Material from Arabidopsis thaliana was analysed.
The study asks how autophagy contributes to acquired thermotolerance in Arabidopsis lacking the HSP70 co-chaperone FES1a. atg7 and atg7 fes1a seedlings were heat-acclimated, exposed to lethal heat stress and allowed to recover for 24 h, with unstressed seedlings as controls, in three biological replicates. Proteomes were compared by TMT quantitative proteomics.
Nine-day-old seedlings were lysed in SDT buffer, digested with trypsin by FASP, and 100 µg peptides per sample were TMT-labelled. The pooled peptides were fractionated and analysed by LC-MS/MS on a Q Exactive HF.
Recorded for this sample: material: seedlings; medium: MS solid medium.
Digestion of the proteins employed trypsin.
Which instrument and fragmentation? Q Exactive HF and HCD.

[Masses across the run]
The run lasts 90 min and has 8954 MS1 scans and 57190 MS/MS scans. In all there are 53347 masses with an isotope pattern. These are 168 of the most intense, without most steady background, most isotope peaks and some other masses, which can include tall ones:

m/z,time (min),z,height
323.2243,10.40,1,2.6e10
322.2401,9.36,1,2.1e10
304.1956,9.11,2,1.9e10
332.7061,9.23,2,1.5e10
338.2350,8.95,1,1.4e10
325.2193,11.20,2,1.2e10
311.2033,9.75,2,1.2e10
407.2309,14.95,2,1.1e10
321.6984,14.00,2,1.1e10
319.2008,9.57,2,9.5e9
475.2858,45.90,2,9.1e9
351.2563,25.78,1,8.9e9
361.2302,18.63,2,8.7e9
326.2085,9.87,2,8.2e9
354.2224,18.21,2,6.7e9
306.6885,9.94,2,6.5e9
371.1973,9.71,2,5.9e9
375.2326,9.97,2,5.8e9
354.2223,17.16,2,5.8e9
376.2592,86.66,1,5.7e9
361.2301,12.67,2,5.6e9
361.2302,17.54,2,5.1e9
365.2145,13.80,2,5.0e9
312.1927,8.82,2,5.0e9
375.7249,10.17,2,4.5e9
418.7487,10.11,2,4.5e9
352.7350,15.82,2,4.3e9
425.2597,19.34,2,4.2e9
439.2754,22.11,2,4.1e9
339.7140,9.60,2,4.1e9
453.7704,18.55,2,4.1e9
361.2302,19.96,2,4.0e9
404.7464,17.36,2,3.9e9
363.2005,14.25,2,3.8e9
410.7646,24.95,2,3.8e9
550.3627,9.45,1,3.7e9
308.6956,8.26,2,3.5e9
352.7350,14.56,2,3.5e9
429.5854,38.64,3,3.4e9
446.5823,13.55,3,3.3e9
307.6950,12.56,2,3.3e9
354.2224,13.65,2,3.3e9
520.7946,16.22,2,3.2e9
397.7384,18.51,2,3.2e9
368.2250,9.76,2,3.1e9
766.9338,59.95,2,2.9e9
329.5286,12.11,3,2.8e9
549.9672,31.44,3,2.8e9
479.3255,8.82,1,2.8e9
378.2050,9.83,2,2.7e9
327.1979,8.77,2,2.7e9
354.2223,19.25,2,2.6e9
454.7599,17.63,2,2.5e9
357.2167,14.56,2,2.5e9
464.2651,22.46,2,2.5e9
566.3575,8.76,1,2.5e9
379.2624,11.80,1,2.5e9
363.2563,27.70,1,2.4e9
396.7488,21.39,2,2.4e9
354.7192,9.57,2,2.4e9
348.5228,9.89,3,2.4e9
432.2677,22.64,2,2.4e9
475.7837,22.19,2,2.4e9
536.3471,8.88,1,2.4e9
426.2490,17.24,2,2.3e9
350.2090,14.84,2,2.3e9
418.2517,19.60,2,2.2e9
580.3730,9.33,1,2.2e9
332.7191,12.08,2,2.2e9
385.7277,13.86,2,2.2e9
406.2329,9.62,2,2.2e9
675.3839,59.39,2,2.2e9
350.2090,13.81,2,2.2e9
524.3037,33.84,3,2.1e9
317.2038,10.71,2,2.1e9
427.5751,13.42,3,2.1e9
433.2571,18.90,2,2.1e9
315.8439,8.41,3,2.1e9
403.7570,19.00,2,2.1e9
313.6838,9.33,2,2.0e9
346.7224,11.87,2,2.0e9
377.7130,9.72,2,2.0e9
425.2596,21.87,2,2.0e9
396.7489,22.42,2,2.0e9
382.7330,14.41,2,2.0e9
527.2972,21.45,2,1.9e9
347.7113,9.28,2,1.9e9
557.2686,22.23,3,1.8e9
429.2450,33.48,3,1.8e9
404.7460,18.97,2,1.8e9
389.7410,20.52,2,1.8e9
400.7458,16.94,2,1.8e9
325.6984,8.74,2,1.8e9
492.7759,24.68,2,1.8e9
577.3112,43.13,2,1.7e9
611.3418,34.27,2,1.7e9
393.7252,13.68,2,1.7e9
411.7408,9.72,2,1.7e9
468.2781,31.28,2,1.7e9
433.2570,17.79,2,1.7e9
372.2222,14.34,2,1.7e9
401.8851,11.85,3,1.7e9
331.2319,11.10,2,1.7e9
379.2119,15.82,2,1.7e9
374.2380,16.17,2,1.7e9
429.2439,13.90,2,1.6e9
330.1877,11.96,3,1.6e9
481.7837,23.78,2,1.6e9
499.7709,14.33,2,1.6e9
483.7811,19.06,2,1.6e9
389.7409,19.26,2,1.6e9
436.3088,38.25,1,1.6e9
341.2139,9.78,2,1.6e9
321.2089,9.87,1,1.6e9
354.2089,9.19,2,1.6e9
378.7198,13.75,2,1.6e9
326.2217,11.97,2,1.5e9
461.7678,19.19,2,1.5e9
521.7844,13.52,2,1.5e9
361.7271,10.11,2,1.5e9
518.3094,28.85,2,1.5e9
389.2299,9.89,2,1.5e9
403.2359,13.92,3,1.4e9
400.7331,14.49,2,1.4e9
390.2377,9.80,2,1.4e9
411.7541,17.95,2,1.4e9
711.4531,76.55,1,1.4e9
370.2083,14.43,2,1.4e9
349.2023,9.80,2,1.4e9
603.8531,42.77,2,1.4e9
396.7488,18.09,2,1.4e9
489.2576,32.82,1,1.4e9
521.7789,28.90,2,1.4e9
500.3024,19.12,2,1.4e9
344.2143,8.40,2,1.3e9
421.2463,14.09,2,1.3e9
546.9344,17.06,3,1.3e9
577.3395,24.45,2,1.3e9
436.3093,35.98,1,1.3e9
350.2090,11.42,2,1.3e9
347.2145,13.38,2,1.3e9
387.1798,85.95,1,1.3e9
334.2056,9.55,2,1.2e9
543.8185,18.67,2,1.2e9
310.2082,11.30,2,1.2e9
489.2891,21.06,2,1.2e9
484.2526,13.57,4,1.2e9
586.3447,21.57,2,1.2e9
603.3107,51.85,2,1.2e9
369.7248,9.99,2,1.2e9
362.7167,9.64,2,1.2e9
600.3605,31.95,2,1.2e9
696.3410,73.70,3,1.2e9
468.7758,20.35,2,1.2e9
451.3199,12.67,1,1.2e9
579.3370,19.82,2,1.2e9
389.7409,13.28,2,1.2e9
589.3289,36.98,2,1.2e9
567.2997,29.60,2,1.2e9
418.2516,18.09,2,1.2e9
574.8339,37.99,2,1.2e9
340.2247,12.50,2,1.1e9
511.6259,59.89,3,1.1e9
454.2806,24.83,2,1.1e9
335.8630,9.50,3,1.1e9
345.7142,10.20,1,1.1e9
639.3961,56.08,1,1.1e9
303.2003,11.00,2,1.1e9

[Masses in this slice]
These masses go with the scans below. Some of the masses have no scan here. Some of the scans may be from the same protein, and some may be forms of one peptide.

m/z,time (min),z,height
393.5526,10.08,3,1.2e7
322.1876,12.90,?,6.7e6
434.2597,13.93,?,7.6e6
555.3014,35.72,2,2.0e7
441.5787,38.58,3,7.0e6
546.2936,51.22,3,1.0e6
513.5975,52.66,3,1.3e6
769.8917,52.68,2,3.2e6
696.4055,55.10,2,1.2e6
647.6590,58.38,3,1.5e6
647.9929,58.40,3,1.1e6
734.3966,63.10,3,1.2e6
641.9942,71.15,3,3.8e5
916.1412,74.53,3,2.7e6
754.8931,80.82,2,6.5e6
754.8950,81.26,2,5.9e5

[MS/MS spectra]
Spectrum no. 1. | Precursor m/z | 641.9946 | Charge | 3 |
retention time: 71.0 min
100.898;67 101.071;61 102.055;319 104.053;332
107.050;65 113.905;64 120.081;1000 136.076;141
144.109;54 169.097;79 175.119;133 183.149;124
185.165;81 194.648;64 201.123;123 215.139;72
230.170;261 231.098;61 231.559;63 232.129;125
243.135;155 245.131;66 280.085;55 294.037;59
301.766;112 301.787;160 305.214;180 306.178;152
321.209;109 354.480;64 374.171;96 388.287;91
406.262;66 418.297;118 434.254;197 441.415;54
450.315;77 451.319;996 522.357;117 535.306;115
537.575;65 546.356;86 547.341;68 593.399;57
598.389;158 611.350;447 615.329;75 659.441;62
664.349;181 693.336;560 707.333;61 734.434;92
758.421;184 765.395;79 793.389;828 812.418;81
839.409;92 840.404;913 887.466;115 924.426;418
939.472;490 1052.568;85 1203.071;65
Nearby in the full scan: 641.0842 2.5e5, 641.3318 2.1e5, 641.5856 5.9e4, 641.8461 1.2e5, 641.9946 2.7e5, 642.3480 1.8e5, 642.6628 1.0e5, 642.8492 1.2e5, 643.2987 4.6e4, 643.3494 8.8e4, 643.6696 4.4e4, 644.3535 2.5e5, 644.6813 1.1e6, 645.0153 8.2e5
Plausible peptides:
1) [TMTpro]-ETEEMLEFC[Carbamidomethyl]K[TMTpro] | 99%
Fragment assignments:
Imm-E	102.055
Imm-M	104.053
Imm-F	120.081
LE-CO internal	215.139
TE internal	231.098
LE internal	243.135
ML internal	245.131
intact tag	305.214
y2^2	306.178
EML internal	374.171
a1	406.262
b1	434.254
y1	451.319
b2	535.306
y2	611.350
b3	664.349
y3	758.421
a4	765.395
b4	793.389
y4	887.466
b5	924.426

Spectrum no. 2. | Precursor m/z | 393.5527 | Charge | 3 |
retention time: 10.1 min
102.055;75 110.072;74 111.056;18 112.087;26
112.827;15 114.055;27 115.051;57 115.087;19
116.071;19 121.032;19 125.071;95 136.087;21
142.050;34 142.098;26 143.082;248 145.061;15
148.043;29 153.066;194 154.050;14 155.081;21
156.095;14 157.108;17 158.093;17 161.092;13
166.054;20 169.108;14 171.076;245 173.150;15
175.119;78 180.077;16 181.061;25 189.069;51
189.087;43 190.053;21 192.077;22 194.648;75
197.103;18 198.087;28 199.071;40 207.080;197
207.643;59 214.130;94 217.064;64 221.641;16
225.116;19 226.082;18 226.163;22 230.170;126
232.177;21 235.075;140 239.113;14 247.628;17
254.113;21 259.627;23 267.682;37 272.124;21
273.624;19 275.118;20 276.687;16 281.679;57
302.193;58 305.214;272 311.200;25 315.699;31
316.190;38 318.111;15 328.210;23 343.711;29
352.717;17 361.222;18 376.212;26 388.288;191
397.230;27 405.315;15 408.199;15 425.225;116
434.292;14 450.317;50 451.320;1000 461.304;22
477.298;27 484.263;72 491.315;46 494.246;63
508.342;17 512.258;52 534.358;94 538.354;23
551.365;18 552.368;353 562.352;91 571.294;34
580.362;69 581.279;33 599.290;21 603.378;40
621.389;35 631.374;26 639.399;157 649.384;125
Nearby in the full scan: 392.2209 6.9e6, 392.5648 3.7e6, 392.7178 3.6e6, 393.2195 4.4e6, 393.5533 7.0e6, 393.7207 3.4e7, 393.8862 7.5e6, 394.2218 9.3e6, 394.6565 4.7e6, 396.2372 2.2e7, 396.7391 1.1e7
Plausible peptides:
1) RGPNSSEK[TMTpro] | 99%
Fragment assignments:
Imm-E	102.055
Imm-R-NH3	112.087
b3^2	156.095
b2-NH3	197.103
b2	214.130
y1^2	226.163
b5-H2O^2	247.628
y2-H2O^2	281.679
intact tag	305.214
a4	397.230
b4-NH3	408.199
b4	425.225
y1-NH3	434.292
y1	451.320
a5	484.263
b5-H2O	494.246
b5	512.258
y2-H2O	562.352
a6	571.294
y2	580.362
b6-H2O	581.279
b6	599.290
y3-H2O	649.384

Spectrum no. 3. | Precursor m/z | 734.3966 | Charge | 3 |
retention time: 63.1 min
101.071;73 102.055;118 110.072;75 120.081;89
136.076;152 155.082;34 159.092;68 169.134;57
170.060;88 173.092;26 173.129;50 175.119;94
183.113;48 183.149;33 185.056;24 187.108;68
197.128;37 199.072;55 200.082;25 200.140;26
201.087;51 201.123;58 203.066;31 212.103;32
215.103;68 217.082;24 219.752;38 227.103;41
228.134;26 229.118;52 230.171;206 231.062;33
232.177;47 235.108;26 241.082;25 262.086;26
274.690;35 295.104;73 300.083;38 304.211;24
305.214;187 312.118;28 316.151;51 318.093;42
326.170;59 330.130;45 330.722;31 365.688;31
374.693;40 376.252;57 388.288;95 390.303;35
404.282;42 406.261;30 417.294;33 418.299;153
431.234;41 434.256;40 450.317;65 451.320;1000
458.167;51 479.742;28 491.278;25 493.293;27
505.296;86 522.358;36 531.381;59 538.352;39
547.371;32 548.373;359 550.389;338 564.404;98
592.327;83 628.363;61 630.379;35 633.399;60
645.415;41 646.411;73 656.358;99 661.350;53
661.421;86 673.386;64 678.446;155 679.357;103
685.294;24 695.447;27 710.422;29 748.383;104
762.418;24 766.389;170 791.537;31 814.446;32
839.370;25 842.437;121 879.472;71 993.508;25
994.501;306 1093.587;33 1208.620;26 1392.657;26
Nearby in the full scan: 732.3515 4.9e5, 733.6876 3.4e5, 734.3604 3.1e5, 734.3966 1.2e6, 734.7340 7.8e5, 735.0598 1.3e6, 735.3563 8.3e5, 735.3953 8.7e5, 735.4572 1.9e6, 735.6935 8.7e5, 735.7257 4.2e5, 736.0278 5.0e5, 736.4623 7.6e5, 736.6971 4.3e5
Plausible peptides:
1) [TMTpro]-AESSSLDVDDSLQVK[TMTpro] | 99%
Fragment assignments:
Imm-Q	101.071
Imm-E	102.055
DDS-H2O internal	300.083
intact tag	305.214
SLD internal	316.151
DDS internal	318.093
DVD internal	330.130
b1	376.252
y1	451.320
b2	505.296
y2	550.389
b3	592.327
b4-H2O	661.350
y3-NH3	661.421
y3	678.446
b4	679.357
b5-H2O	748.383
b5	766.389
y4	791.537
b6	879.472
b7	994.501
b11-H2O	1392.657

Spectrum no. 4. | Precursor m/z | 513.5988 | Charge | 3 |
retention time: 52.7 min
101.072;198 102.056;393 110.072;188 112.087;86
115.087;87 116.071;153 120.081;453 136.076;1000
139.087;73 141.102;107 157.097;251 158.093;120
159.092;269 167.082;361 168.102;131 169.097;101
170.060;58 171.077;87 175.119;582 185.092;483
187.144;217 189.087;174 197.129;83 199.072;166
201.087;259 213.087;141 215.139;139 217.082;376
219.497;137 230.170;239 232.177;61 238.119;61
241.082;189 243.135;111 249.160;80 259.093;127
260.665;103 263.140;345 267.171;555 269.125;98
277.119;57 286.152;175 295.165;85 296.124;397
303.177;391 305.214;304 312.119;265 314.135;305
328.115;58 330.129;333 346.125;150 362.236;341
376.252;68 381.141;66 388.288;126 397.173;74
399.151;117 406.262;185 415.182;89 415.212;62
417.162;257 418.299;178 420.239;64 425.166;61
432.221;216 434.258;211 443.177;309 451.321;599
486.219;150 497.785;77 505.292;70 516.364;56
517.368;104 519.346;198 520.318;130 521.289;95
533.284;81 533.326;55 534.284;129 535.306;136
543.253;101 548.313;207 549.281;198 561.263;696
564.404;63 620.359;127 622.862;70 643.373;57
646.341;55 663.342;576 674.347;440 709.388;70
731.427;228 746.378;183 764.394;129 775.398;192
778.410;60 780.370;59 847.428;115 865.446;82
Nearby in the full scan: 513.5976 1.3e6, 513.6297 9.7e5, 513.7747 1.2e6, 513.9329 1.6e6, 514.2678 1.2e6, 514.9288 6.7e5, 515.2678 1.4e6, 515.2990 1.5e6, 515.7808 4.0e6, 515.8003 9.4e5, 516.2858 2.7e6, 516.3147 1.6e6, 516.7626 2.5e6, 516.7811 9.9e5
Plausible peptides:
1) [TMTpro]-GWDTTIEEQR | 99%
Fragment assignments:
Imm-Q	101.072
Imm-E	102.056
Imm-R-NH3	112.087
y1-NH3	158.093
Imm-W	159.092
y1	175.119
y2-NH3	286.152
y2	303.177
intact tag	305.214
b1	362.236
y3	432.221
a2	520.318
y4-H2O	543.253
b2	548.313
y4	561.263
b3	663.342
y5	674.347
b4-H2O	746.378
b4	764.394
y6	775.398
b5-H2O	847.428
b5	865.446

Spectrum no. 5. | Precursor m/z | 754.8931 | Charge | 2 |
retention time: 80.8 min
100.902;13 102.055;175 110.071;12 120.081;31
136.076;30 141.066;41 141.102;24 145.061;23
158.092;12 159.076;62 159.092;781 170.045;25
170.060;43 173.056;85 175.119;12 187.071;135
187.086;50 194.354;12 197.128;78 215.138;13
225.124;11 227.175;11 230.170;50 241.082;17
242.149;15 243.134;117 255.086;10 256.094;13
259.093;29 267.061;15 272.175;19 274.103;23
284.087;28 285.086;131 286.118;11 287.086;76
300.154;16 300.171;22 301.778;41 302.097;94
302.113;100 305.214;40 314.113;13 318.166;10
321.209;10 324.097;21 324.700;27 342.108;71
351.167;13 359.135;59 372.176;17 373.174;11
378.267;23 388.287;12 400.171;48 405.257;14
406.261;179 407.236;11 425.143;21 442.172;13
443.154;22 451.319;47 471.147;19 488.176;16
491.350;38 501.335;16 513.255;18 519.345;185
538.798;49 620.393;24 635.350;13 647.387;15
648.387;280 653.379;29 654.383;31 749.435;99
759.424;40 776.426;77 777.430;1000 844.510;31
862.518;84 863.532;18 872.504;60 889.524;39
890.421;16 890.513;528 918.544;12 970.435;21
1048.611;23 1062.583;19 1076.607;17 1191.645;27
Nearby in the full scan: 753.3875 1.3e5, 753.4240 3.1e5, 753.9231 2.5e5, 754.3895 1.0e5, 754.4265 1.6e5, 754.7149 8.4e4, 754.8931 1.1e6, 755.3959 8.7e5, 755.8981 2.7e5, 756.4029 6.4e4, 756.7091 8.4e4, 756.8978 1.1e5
Plausible peptides:
1) [TMTpro]-TIEELWDGEI | 45%
2) [TMTpro]-TLEELWDGEI | 45%
Fragment assignments for the first candidate:
Imm-E	102.055
DG-CO internal	145.061
GE-CO internal	159.076
Imm-W	159.092
DG internal	173.056
GE internal	187.071
EE-H2O internal	241.082
y2-H2O	243.134
EE internal	259.093
LW-CO internal	272.175
DGE-H2O internal	284.087
y3-H2O	300.154
LW internal	300.171
DGE internal	302.097
WD internal	302.113
intact tag	305.214
y3	318.166
WDG internal	359.135
IEE internal	372.176
a1	378.267
b1	406.261
WDGE internal	488.176
a2	491.350
b2-H2O	501.335
b2	519.345
a3	620.393
b3	648.387
a4	749.435
b4-H2O	759.424
b4	777.430
a5	862.518
b5-H2O	872.504
b5	890.513

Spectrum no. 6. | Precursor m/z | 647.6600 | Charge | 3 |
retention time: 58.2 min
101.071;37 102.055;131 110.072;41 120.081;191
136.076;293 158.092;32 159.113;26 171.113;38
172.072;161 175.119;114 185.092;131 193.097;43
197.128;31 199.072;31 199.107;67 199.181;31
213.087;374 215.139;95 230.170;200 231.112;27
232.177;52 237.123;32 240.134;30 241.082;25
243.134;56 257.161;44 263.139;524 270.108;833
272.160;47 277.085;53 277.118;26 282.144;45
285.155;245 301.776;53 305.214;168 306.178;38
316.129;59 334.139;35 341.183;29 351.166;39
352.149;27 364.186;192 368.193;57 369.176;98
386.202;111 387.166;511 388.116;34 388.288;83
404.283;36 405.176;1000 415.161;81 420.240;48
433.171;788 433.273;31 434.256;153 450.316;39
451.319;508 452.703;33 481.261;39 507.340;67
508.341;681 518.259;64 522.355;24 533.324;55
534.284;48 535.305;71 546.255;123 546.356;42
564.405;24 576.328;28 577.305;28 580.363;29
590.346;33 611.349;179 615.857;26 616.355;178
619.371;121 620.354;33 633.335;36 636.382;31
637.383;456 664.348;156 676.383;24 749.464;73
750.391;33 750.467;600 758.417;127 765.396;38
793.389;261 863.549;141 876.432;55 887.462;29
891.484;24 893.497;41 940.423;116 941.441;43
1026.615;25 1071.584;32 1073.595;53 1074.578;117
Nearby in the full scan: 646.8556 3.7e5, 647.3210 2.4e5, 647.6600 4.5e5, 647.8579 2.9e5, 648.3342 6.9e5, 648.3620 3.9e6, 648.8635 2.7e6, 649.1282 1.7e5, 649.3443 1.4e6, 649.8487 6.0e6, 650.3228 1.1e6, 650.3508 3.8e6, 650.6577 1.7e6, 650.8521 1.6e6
Plausible peptides:
1) [TMTpro]-ETEEM[Oxidation]LEFC[Carbamidomethyl]K[TMTpro] via the M+1 peak | 90%
Fragment assignments:
Imm-E	102.055
Imm-F	120.081
intact tag	305.214
y2^2	306.178
b1	434.256
y1	451.319
b2	535.305
y2	611.349
b3	664.348
y3	758.417
a4	765.396
b4	793.389
y4	887.462
b5	940.423

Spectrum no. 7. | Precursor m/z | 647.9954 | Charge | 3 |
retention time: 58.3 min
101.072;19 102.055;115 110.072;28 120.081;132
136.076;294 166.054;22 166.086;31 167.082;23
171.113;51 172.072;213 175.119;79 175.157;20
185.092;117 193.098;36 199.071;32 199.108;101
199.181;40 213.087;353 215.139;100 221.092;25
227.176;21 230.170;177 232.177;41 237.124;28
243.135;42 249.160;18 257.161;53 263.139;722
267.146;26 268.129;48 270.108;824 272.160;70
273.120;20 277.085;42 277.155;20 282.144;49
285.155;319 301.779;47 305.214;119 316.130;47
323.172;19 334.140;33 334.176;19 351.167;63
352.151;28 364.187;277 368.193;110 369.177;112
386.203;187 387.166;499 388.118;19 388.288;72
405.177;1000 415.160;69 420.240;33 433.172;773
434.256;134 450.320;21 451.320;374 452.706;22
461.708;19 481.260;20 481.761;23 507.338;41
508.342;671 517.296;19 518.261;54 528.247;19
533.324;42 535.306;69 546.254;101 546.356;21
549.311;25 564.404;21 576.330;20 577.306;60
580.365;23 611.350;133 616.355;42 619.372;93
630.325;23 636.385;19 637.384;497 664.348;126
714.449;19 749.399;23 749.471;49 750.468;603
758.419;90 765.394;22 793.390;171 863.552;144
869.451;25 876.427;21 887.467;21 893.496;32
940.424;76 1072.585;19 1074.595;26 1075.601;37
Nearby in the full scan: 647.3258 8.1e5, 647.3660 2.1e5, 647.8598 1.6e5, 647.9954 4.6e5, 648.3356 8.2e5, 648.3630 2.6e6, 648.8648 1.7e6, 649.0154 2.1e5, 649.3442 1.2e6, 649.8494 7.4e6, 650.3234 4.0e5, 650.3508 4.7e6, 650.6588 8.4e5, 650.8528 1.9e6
Plausible peptides:
1) [TMTpro]-ETEEM[Oxidation]LEFC[Carbamidomethyl]K[TMTpro] via the M+2 peak | 90%
Fragment assignments:
Imm-E	102.055
Imm-F	120.081
intact tag	305.214
b1	434.256
y1	451.320
b2-H2O	517.296
b2	535.306
y2	611.350
b3	664.348
y3	758.419
a4	765.394
b4	793.390
y4-H2O	869.451
b5-CH4SO	876.427
y4	887.467
b5	940.424

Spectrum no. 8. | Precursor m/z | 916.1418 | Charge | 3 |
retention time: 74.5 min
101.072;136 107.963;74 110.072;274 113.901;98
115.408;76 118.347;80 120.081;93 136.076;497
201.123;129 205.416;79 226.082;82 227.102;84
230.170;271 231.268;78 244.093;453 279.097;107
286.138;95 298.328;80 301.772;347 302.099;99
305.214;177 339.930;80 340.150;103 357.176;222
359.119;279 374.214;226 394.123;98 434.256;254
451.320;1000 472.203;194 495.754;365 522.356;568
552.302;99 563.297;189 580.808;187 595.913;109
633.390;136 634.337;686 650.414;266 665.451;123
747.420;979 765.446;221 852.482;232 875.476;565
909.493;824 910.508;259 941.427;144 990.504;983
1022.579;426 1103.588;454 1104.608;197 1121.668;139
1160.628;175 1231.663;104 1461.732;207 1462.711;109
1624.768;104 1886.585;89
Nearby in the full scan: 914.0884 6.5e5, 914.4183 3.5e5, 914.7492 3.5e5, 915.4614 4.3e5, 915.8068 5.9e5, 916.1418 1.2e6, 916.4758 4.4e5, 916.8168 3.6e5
Plausible peptides:
1) [TMTpro]-EEALQDLGADDYVIGSDQAK[TMTpro] via the M+1 peak | 99%
Fragment assignments:
Imm-Q	101.072
Imm-Y	136.076
QD internal	244.093
DY internal	279.097
DLG internal	286.138
ADD internal	302.099
intact tag	305.214
LQD internal	357.176
GADD internal	359.119
y4-H2O^2	374.214
DDY internal	394.123
b1	434.256
y1	451.320
y2	522.356
b2	563.297
y3-NH3	633.390
b3	634.337
y3	650.414
b4	747.420
y4	765.446
y5	852.482
b5	875.476
y6	909.493
b6	990.504
y7	1022.579
b7	1103.588
y8-NH3	1104.608
b9	1231.663
b12	1624.768

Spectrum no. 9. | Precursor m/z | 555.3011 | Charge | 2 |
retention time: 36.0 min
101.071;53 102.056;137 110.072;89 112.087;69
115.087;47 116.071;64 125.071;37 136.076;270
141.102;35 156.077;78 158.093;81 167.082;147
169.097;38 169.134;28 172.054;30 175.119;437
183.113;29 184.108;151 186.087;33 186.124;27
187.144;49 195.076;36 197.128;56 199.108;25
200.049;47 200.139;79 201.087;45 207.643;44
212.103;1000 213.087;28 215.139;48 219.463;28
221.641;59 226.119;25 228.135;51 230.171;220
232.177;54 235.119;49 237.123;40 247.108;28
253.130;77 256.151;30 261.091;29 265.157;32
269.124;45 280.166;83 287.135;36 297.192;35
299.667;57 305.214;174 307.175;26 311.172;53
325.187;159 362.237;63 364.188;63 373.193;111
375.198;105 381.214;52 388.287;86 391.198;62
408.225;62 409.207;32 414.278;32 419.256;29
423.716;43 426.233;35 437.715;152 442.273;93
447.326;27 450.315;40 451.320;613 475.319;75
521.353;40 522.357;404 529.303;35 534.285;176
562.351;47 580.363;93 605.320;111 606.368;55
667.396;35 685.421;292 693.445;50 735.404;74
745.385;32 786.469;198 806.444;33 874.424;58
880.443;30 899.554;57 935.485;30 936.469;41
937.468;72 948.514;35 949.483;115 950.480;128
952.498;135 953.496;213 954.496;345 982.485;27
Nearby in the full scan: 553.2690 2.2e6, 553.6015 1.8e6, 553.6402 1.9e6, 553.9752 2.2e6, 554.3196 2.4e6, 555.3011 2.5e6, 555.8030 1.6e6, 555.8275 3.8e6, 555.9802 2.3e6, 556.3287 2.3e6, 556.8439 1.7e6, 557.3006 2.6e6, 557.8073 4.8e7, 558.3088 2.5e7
Plausible peptides:
1) [TMTpro]-GIMEAER | 50%
2) another sequence or form | 50%
Fragment assignments:
Imm-E	102.056
Imm-R-NH3	112.087
y1-NH3	158.093
y1	175.119
y2-NH3	287.135
intact tag	305.214
b1	362.237
y3	375.198
a2	447.326
b2	475.319
b3	606.368
b4	735.404
b5	806.444
b6	935.485

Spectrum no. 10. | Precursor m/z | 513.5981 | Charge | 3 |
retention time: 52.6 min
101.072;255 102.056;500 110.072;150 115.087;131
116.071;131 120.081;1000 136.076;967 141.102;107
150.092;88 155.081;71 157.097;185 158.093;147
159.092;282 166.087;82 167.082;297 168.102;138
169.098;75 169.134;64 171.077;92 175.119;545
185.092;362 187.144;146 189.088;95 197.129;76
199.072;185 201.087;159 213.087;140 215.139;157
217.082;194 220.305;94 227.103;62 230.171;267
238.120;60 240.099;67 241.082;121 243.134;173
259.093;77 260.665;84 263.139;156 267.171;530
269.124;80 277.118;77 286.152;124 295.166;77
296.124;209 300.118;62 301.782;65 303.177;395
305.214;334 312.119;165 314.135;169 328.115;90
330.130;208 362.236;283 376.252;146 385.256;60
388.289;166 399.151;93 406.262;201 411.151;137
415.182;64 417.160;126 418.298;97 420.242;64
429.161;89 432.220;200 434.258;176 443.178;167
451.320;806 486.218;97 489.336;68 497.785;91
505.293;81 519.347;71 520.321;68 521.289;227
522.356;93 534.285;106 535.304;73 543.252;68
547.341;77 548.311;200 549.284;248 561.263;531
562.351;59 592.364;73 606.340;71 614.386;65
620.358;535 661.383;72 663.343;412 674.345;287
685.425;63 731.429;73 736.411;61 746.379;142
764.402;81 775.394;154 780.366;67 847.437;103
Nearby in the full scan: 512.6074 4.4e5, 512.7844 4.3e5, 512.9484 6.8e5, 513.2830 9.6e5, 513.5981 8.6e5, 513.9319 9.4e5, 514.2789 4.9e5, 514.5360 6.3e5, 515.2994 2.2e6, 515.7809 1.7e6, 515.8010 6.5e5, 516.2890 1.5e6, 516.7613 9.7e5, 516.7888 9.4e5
Same precursor as scan 4 and at about the same time. The peaks in common include scan 4's b2, b3, y1, y2, y3, y4, y5 and y6.
Plausible peptides:
1) [TMTpro]-GWDTTIEEQR | 99%
Fragment assignments:
Imm-Q	101.072
Imm-E	102.056
y1-NH3	158.093
Imm-W	159.092
y1	175.119
y2-NH3	286.152
y2	303.177
intact tag	305.214
b1	362.236
y3	432.220
a2	520.321
y4-H2O	543.252
b2	548.311
y4	561.263
b3	663.343
y5	674.345
b4-H2O	746.379
y6	775.394

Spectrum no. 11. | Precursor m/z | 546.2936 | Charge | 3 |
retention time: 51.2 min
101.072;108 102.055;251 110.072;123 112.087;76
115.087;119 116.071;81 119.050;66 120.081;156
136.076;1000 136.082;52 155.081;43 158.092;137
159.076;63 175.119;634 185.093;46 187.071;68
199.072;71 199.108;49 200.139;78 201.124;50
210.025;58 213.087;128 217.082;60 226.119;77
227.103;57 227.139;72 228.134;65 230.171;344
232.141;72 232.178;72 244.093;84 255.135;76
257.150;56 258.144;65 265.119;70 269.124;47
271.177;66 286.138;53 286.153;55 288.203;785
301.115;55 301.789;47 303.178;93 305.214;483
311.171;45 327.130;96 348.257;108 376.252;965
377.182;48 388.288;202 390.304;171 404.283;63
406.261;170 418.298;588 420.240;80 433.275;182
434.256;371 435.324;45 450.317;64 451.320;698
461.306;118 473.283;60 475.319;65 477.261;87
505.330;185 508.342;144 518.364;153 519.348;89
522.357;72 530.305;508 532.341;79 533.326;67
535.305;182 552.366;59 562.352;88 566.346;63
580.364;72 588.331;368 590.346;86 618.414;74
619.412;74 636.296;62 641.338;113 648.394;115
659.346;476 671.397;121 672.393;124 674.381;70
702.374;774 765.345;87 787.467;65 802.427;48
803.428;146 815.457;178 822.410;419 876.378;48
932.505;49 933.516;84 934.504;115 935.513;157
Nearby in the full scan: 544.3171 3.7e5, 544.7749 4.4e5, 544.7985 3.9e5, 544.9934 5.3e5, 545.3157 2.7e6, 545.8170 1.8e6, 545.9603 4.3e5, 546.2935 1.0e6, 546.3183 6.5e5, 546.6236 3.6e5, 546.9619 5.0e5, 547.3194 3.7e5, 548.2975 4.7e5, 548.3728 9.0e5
Plausible peptides:
1) [TMTpro]-APDNLYEGGLQR | 99%
Fragment assignments:
Imm-Q	101.072
Imm-E	102.055
Imm-R-NH3	112.087
Imm-Y	136.076
y1-NH3	158.092
y1	175.119
GGL internal	228.134
EGG internal	244.093
y2-NH3	286.153
y2	303.178
intact tag	305.214
PDN internal	327.130
a1	348.257
b1	376.252
y4	473.283
y5	530.305
b3	588.331
y6-H2O	641.338
y6	659.346
a4	674.381
b4	702.374
a5	787.467
b5	815.457
y7	822.410

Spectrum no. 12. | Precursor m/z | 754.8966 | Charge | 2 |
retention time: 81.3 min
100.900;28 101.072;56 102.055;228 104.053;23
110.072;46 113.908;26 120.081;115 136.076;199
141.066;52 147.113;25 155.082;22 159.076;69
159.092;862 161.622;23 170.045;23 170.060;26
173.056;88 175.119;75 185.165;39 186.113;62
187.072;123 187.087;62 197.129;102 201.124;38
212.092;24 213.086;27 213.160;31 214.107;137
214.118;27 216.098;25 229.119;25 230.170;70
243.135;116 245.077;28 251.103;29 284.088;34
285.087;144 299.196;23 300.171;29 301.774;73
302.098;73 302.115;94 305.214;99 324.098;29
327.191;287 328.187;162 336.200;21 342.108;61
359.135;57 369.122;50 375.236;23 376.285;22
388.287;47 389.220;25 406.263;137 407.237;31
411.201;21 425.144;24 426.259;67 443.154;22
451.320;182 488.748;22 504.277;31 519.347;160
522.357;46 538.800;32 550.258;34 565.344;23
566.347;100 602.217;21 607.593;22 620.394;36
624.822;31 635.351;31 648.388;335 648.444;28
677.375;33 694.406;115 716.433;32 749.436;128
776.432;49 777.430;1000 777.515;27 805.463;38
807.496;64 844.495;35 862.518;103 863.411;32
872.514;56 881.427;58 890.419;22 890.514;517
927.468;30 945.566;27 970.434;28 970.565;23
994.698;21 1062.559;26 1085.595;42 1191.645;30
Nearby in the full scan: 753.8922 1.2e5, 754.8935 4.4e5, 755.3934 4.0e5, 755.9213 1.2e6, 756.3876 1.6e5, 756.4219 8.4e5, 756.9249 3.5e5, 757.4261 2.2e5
Plausible peptides:
1) [TMTpro]-TIEELWDGEI | 30%
2) [TMTpro]-TLEELWDGEI | 30%
3) another sequence or form | 40%
Fragment assignments for the first candidate:
Imm-E	102.055
Imm-W	159.092
y2-H2O	243.135
DGE-H2O internal	284.088
DGE internal	302.098
intact tag	305.214
WDG internal	359.135
b1	406.263
b2	519.347
a3	620.394
b3	648.388
a4	749.436
b4	777.430
a5	862.518
b5-H2O	872.514
b5	890.514

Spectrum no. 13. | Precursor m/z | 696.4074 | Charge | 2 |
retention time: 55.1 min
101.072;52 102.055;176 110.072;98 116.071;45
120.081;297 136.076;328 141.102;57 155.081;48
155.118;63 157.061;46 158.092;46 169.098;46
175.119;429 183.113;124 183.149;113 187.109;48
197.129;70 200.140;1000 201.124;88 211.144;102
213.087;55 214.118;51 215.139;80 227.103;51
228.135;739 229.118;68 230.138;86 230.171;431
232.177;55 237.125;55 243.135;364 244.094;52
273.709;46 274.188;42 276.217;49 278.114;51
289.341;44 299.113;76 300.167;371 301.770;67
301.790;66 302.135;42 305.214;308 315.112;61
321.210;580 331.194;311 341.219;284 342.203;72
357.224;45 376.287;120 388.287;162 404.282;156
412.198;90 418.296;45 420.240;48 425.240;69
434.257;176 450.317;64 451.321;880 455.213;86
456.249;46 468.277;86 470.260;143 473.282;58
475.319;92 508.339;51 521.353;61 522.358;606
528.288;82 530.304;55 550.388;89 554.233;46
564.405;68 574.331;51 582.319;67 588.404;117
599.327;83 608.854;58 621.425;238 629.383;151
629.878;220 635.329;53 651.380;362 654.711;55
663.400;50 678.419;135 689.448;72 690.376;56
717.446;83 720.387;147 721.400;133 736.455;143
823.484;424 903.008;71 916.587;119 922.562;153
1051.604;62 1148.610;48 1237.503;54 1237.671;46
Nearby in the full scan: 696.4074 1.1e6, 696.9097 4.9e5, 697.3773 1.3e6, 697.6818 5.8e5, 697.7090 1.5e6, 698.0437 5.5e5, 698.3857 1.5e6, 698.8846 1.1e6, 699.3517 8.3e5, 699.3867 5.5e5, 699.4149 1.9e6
Plausible peptides:
1) NIIEVSDVAK[TMTpro] | 99%
Fragment assignments:
Imm-E	102.055
a2	200.140
b2	228.135
VSD internal	302.135
intact tag	305.214
b3	341.219
IEV internal	342.203
y1	451.321
b4	470.260
y2	522.358
y8-NH3^2	574.331
y3	621.425
y4	736.455
y5	823.484
y6	922.562
y7	1051.604

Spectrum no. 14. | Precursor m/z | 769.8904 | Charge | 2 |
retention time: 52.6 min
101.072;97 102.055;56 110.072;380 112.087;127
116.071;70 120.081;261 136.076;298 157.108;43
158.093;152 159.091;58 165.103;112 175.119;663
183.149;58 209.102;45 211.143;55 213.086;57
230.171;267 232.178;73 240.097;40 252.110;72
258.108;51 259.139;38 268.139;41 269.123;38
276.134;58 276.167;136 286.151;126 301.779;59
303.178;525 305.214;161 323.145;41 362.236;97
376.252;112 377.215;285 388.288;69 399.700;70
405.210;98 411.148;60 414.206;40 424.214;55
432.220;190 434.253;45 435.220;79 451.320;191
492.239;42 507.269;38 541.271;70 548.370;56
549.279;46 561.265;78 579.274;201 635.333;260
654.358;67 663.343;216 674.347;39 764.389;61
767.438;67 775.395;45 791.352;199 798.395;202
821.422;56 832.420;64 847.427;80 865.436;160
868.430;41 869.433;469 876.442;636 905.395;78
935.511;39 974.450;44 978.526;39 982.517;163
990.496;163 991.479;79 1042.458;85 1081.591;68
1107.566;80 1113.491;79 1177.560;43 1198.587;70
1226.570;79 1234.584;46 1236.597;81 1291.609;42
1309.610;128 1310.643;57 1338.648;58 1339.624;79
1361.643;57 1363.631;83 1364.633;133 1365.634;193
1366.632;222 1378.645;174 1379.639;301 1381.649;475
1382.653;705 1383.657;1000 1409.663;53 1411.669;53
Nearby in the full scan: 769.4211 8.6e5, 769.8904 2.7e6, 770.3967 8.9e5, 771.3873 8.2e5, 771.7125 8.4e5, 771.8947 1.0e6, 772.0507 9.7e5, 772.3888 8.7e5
Same neutral mass as scan 10, in a different charge state and at about the same time. Recurring here: that scan's b1, b3, y1, y2, y3, y4, y5 and y6.
Plausible peptides:
1) [TMTpro]-GWDTTIEEQR | 99%
Fragment assignments:
Imm-Q	101.072
Imm-E	102.055
Imm-R-NH3	112.087
y1-H2O	157.108
y1-NH3	158.093
Imm-W	159.091
y1	175.119
y2-NH3	286.151
y2	303.178
intact tag	305.214
b1	362.236
y3-H2O	414.206
y3	432.220
y4	561.265
b3	663.343
y5	674.347
b4	764.389
y6	775.395
b5-H2O	847.427
b5	865.436
y7	876.442
y8-NH3	974.450
b6	978.526
b7	1107.566
b8	1236.597
Likely co-fragmented peptide: [TMTpro]-ASGDYAIVIAHNPDSDTTR, 3+, precursor 769.72. Ions: y2 276.167, y3 377.215, y4 492.239, y5 579.274, b4 635.333, y7 791.352, b5 798.395, b6 869.433, y8 905.395, b7 982.517, y9 1042.458, b8 1081.591, y10 1113.491, y11 1226.570

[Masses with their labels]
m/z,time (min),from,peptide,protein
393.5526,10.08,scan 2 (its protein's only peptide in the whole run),RGPNSSEK[TMTpro],RPS30A (rests on one peptide)
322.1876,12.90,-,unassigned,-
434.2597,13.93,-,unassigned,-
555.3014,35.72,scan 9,[TMTpro]-GIMEAER (only a guess),"CAD5, if the peptide is right"
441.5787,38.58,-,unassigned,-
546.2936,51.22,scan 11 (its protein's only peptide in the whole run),[TMTpro]-APDNLYEGGLQR,AFG1-like ATPase family protein (A0A654FTH3) (rests on one peptide)
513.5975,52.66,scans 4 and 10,[TMTpro]-GWDTTIEEQR,ERD3
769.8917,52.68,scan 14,[TMTpro]-GWDTTIEEQR,ERD3
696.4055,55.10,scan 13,NIIEVSDVAK[TMTpro],ERD3
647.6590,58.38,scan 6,[TMTpro]-ETEEM[Oxidation]LEFC[Carbamidomethyl]K[TMTpro] via the M+1 peak,CAD5
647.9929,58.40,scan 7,[TMTpro]-ETEEM[Oxidation]LEFC[Carbamidomethyl]K[TMTpro] via the M+2 peak,CAD5
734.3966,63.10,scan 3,[TMTpro]-AESSSLDVDDSLQVK[TMTpro],ERD3
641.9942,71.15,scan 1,[TMTpro]-ETEEMLEFC[Carbamidomethyl]K[TMTpro],CAD5
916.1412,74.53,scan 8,[TMTpro]-EEALQDLGADDYVIGSDQAK[TMTpro] via the M+1 peak,CAD5
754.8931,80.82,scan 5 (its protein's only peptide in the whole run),[TMTpro]-TIEELWDGEI (I or L uncertain),AKR4C8 (or a close relative) (rests on one peptide)
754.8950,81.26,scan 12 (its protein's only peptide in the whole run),[TMTpro]-TIEELWDGEI (only a guess),"AKR4C8 (or a close relative), if the peptide is right (rests on one peptide)"

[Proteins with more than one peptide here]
- Scans 1, 6, 7 and 8: 2 peptides of Cinnamyl alcohol dehydrogenase 5 (CAD5, O49482). These scans cover residues 218-237 and 305-314 of its 357 residues. Scan 9 may belong here too.
- Scans 3, 4, 10, 13 and 14: 3 peptides of Probable methyltransferase PMT21 (ERD3, Q94II3). These scans cover residues 42-66 and 305-314 of its 600 residues.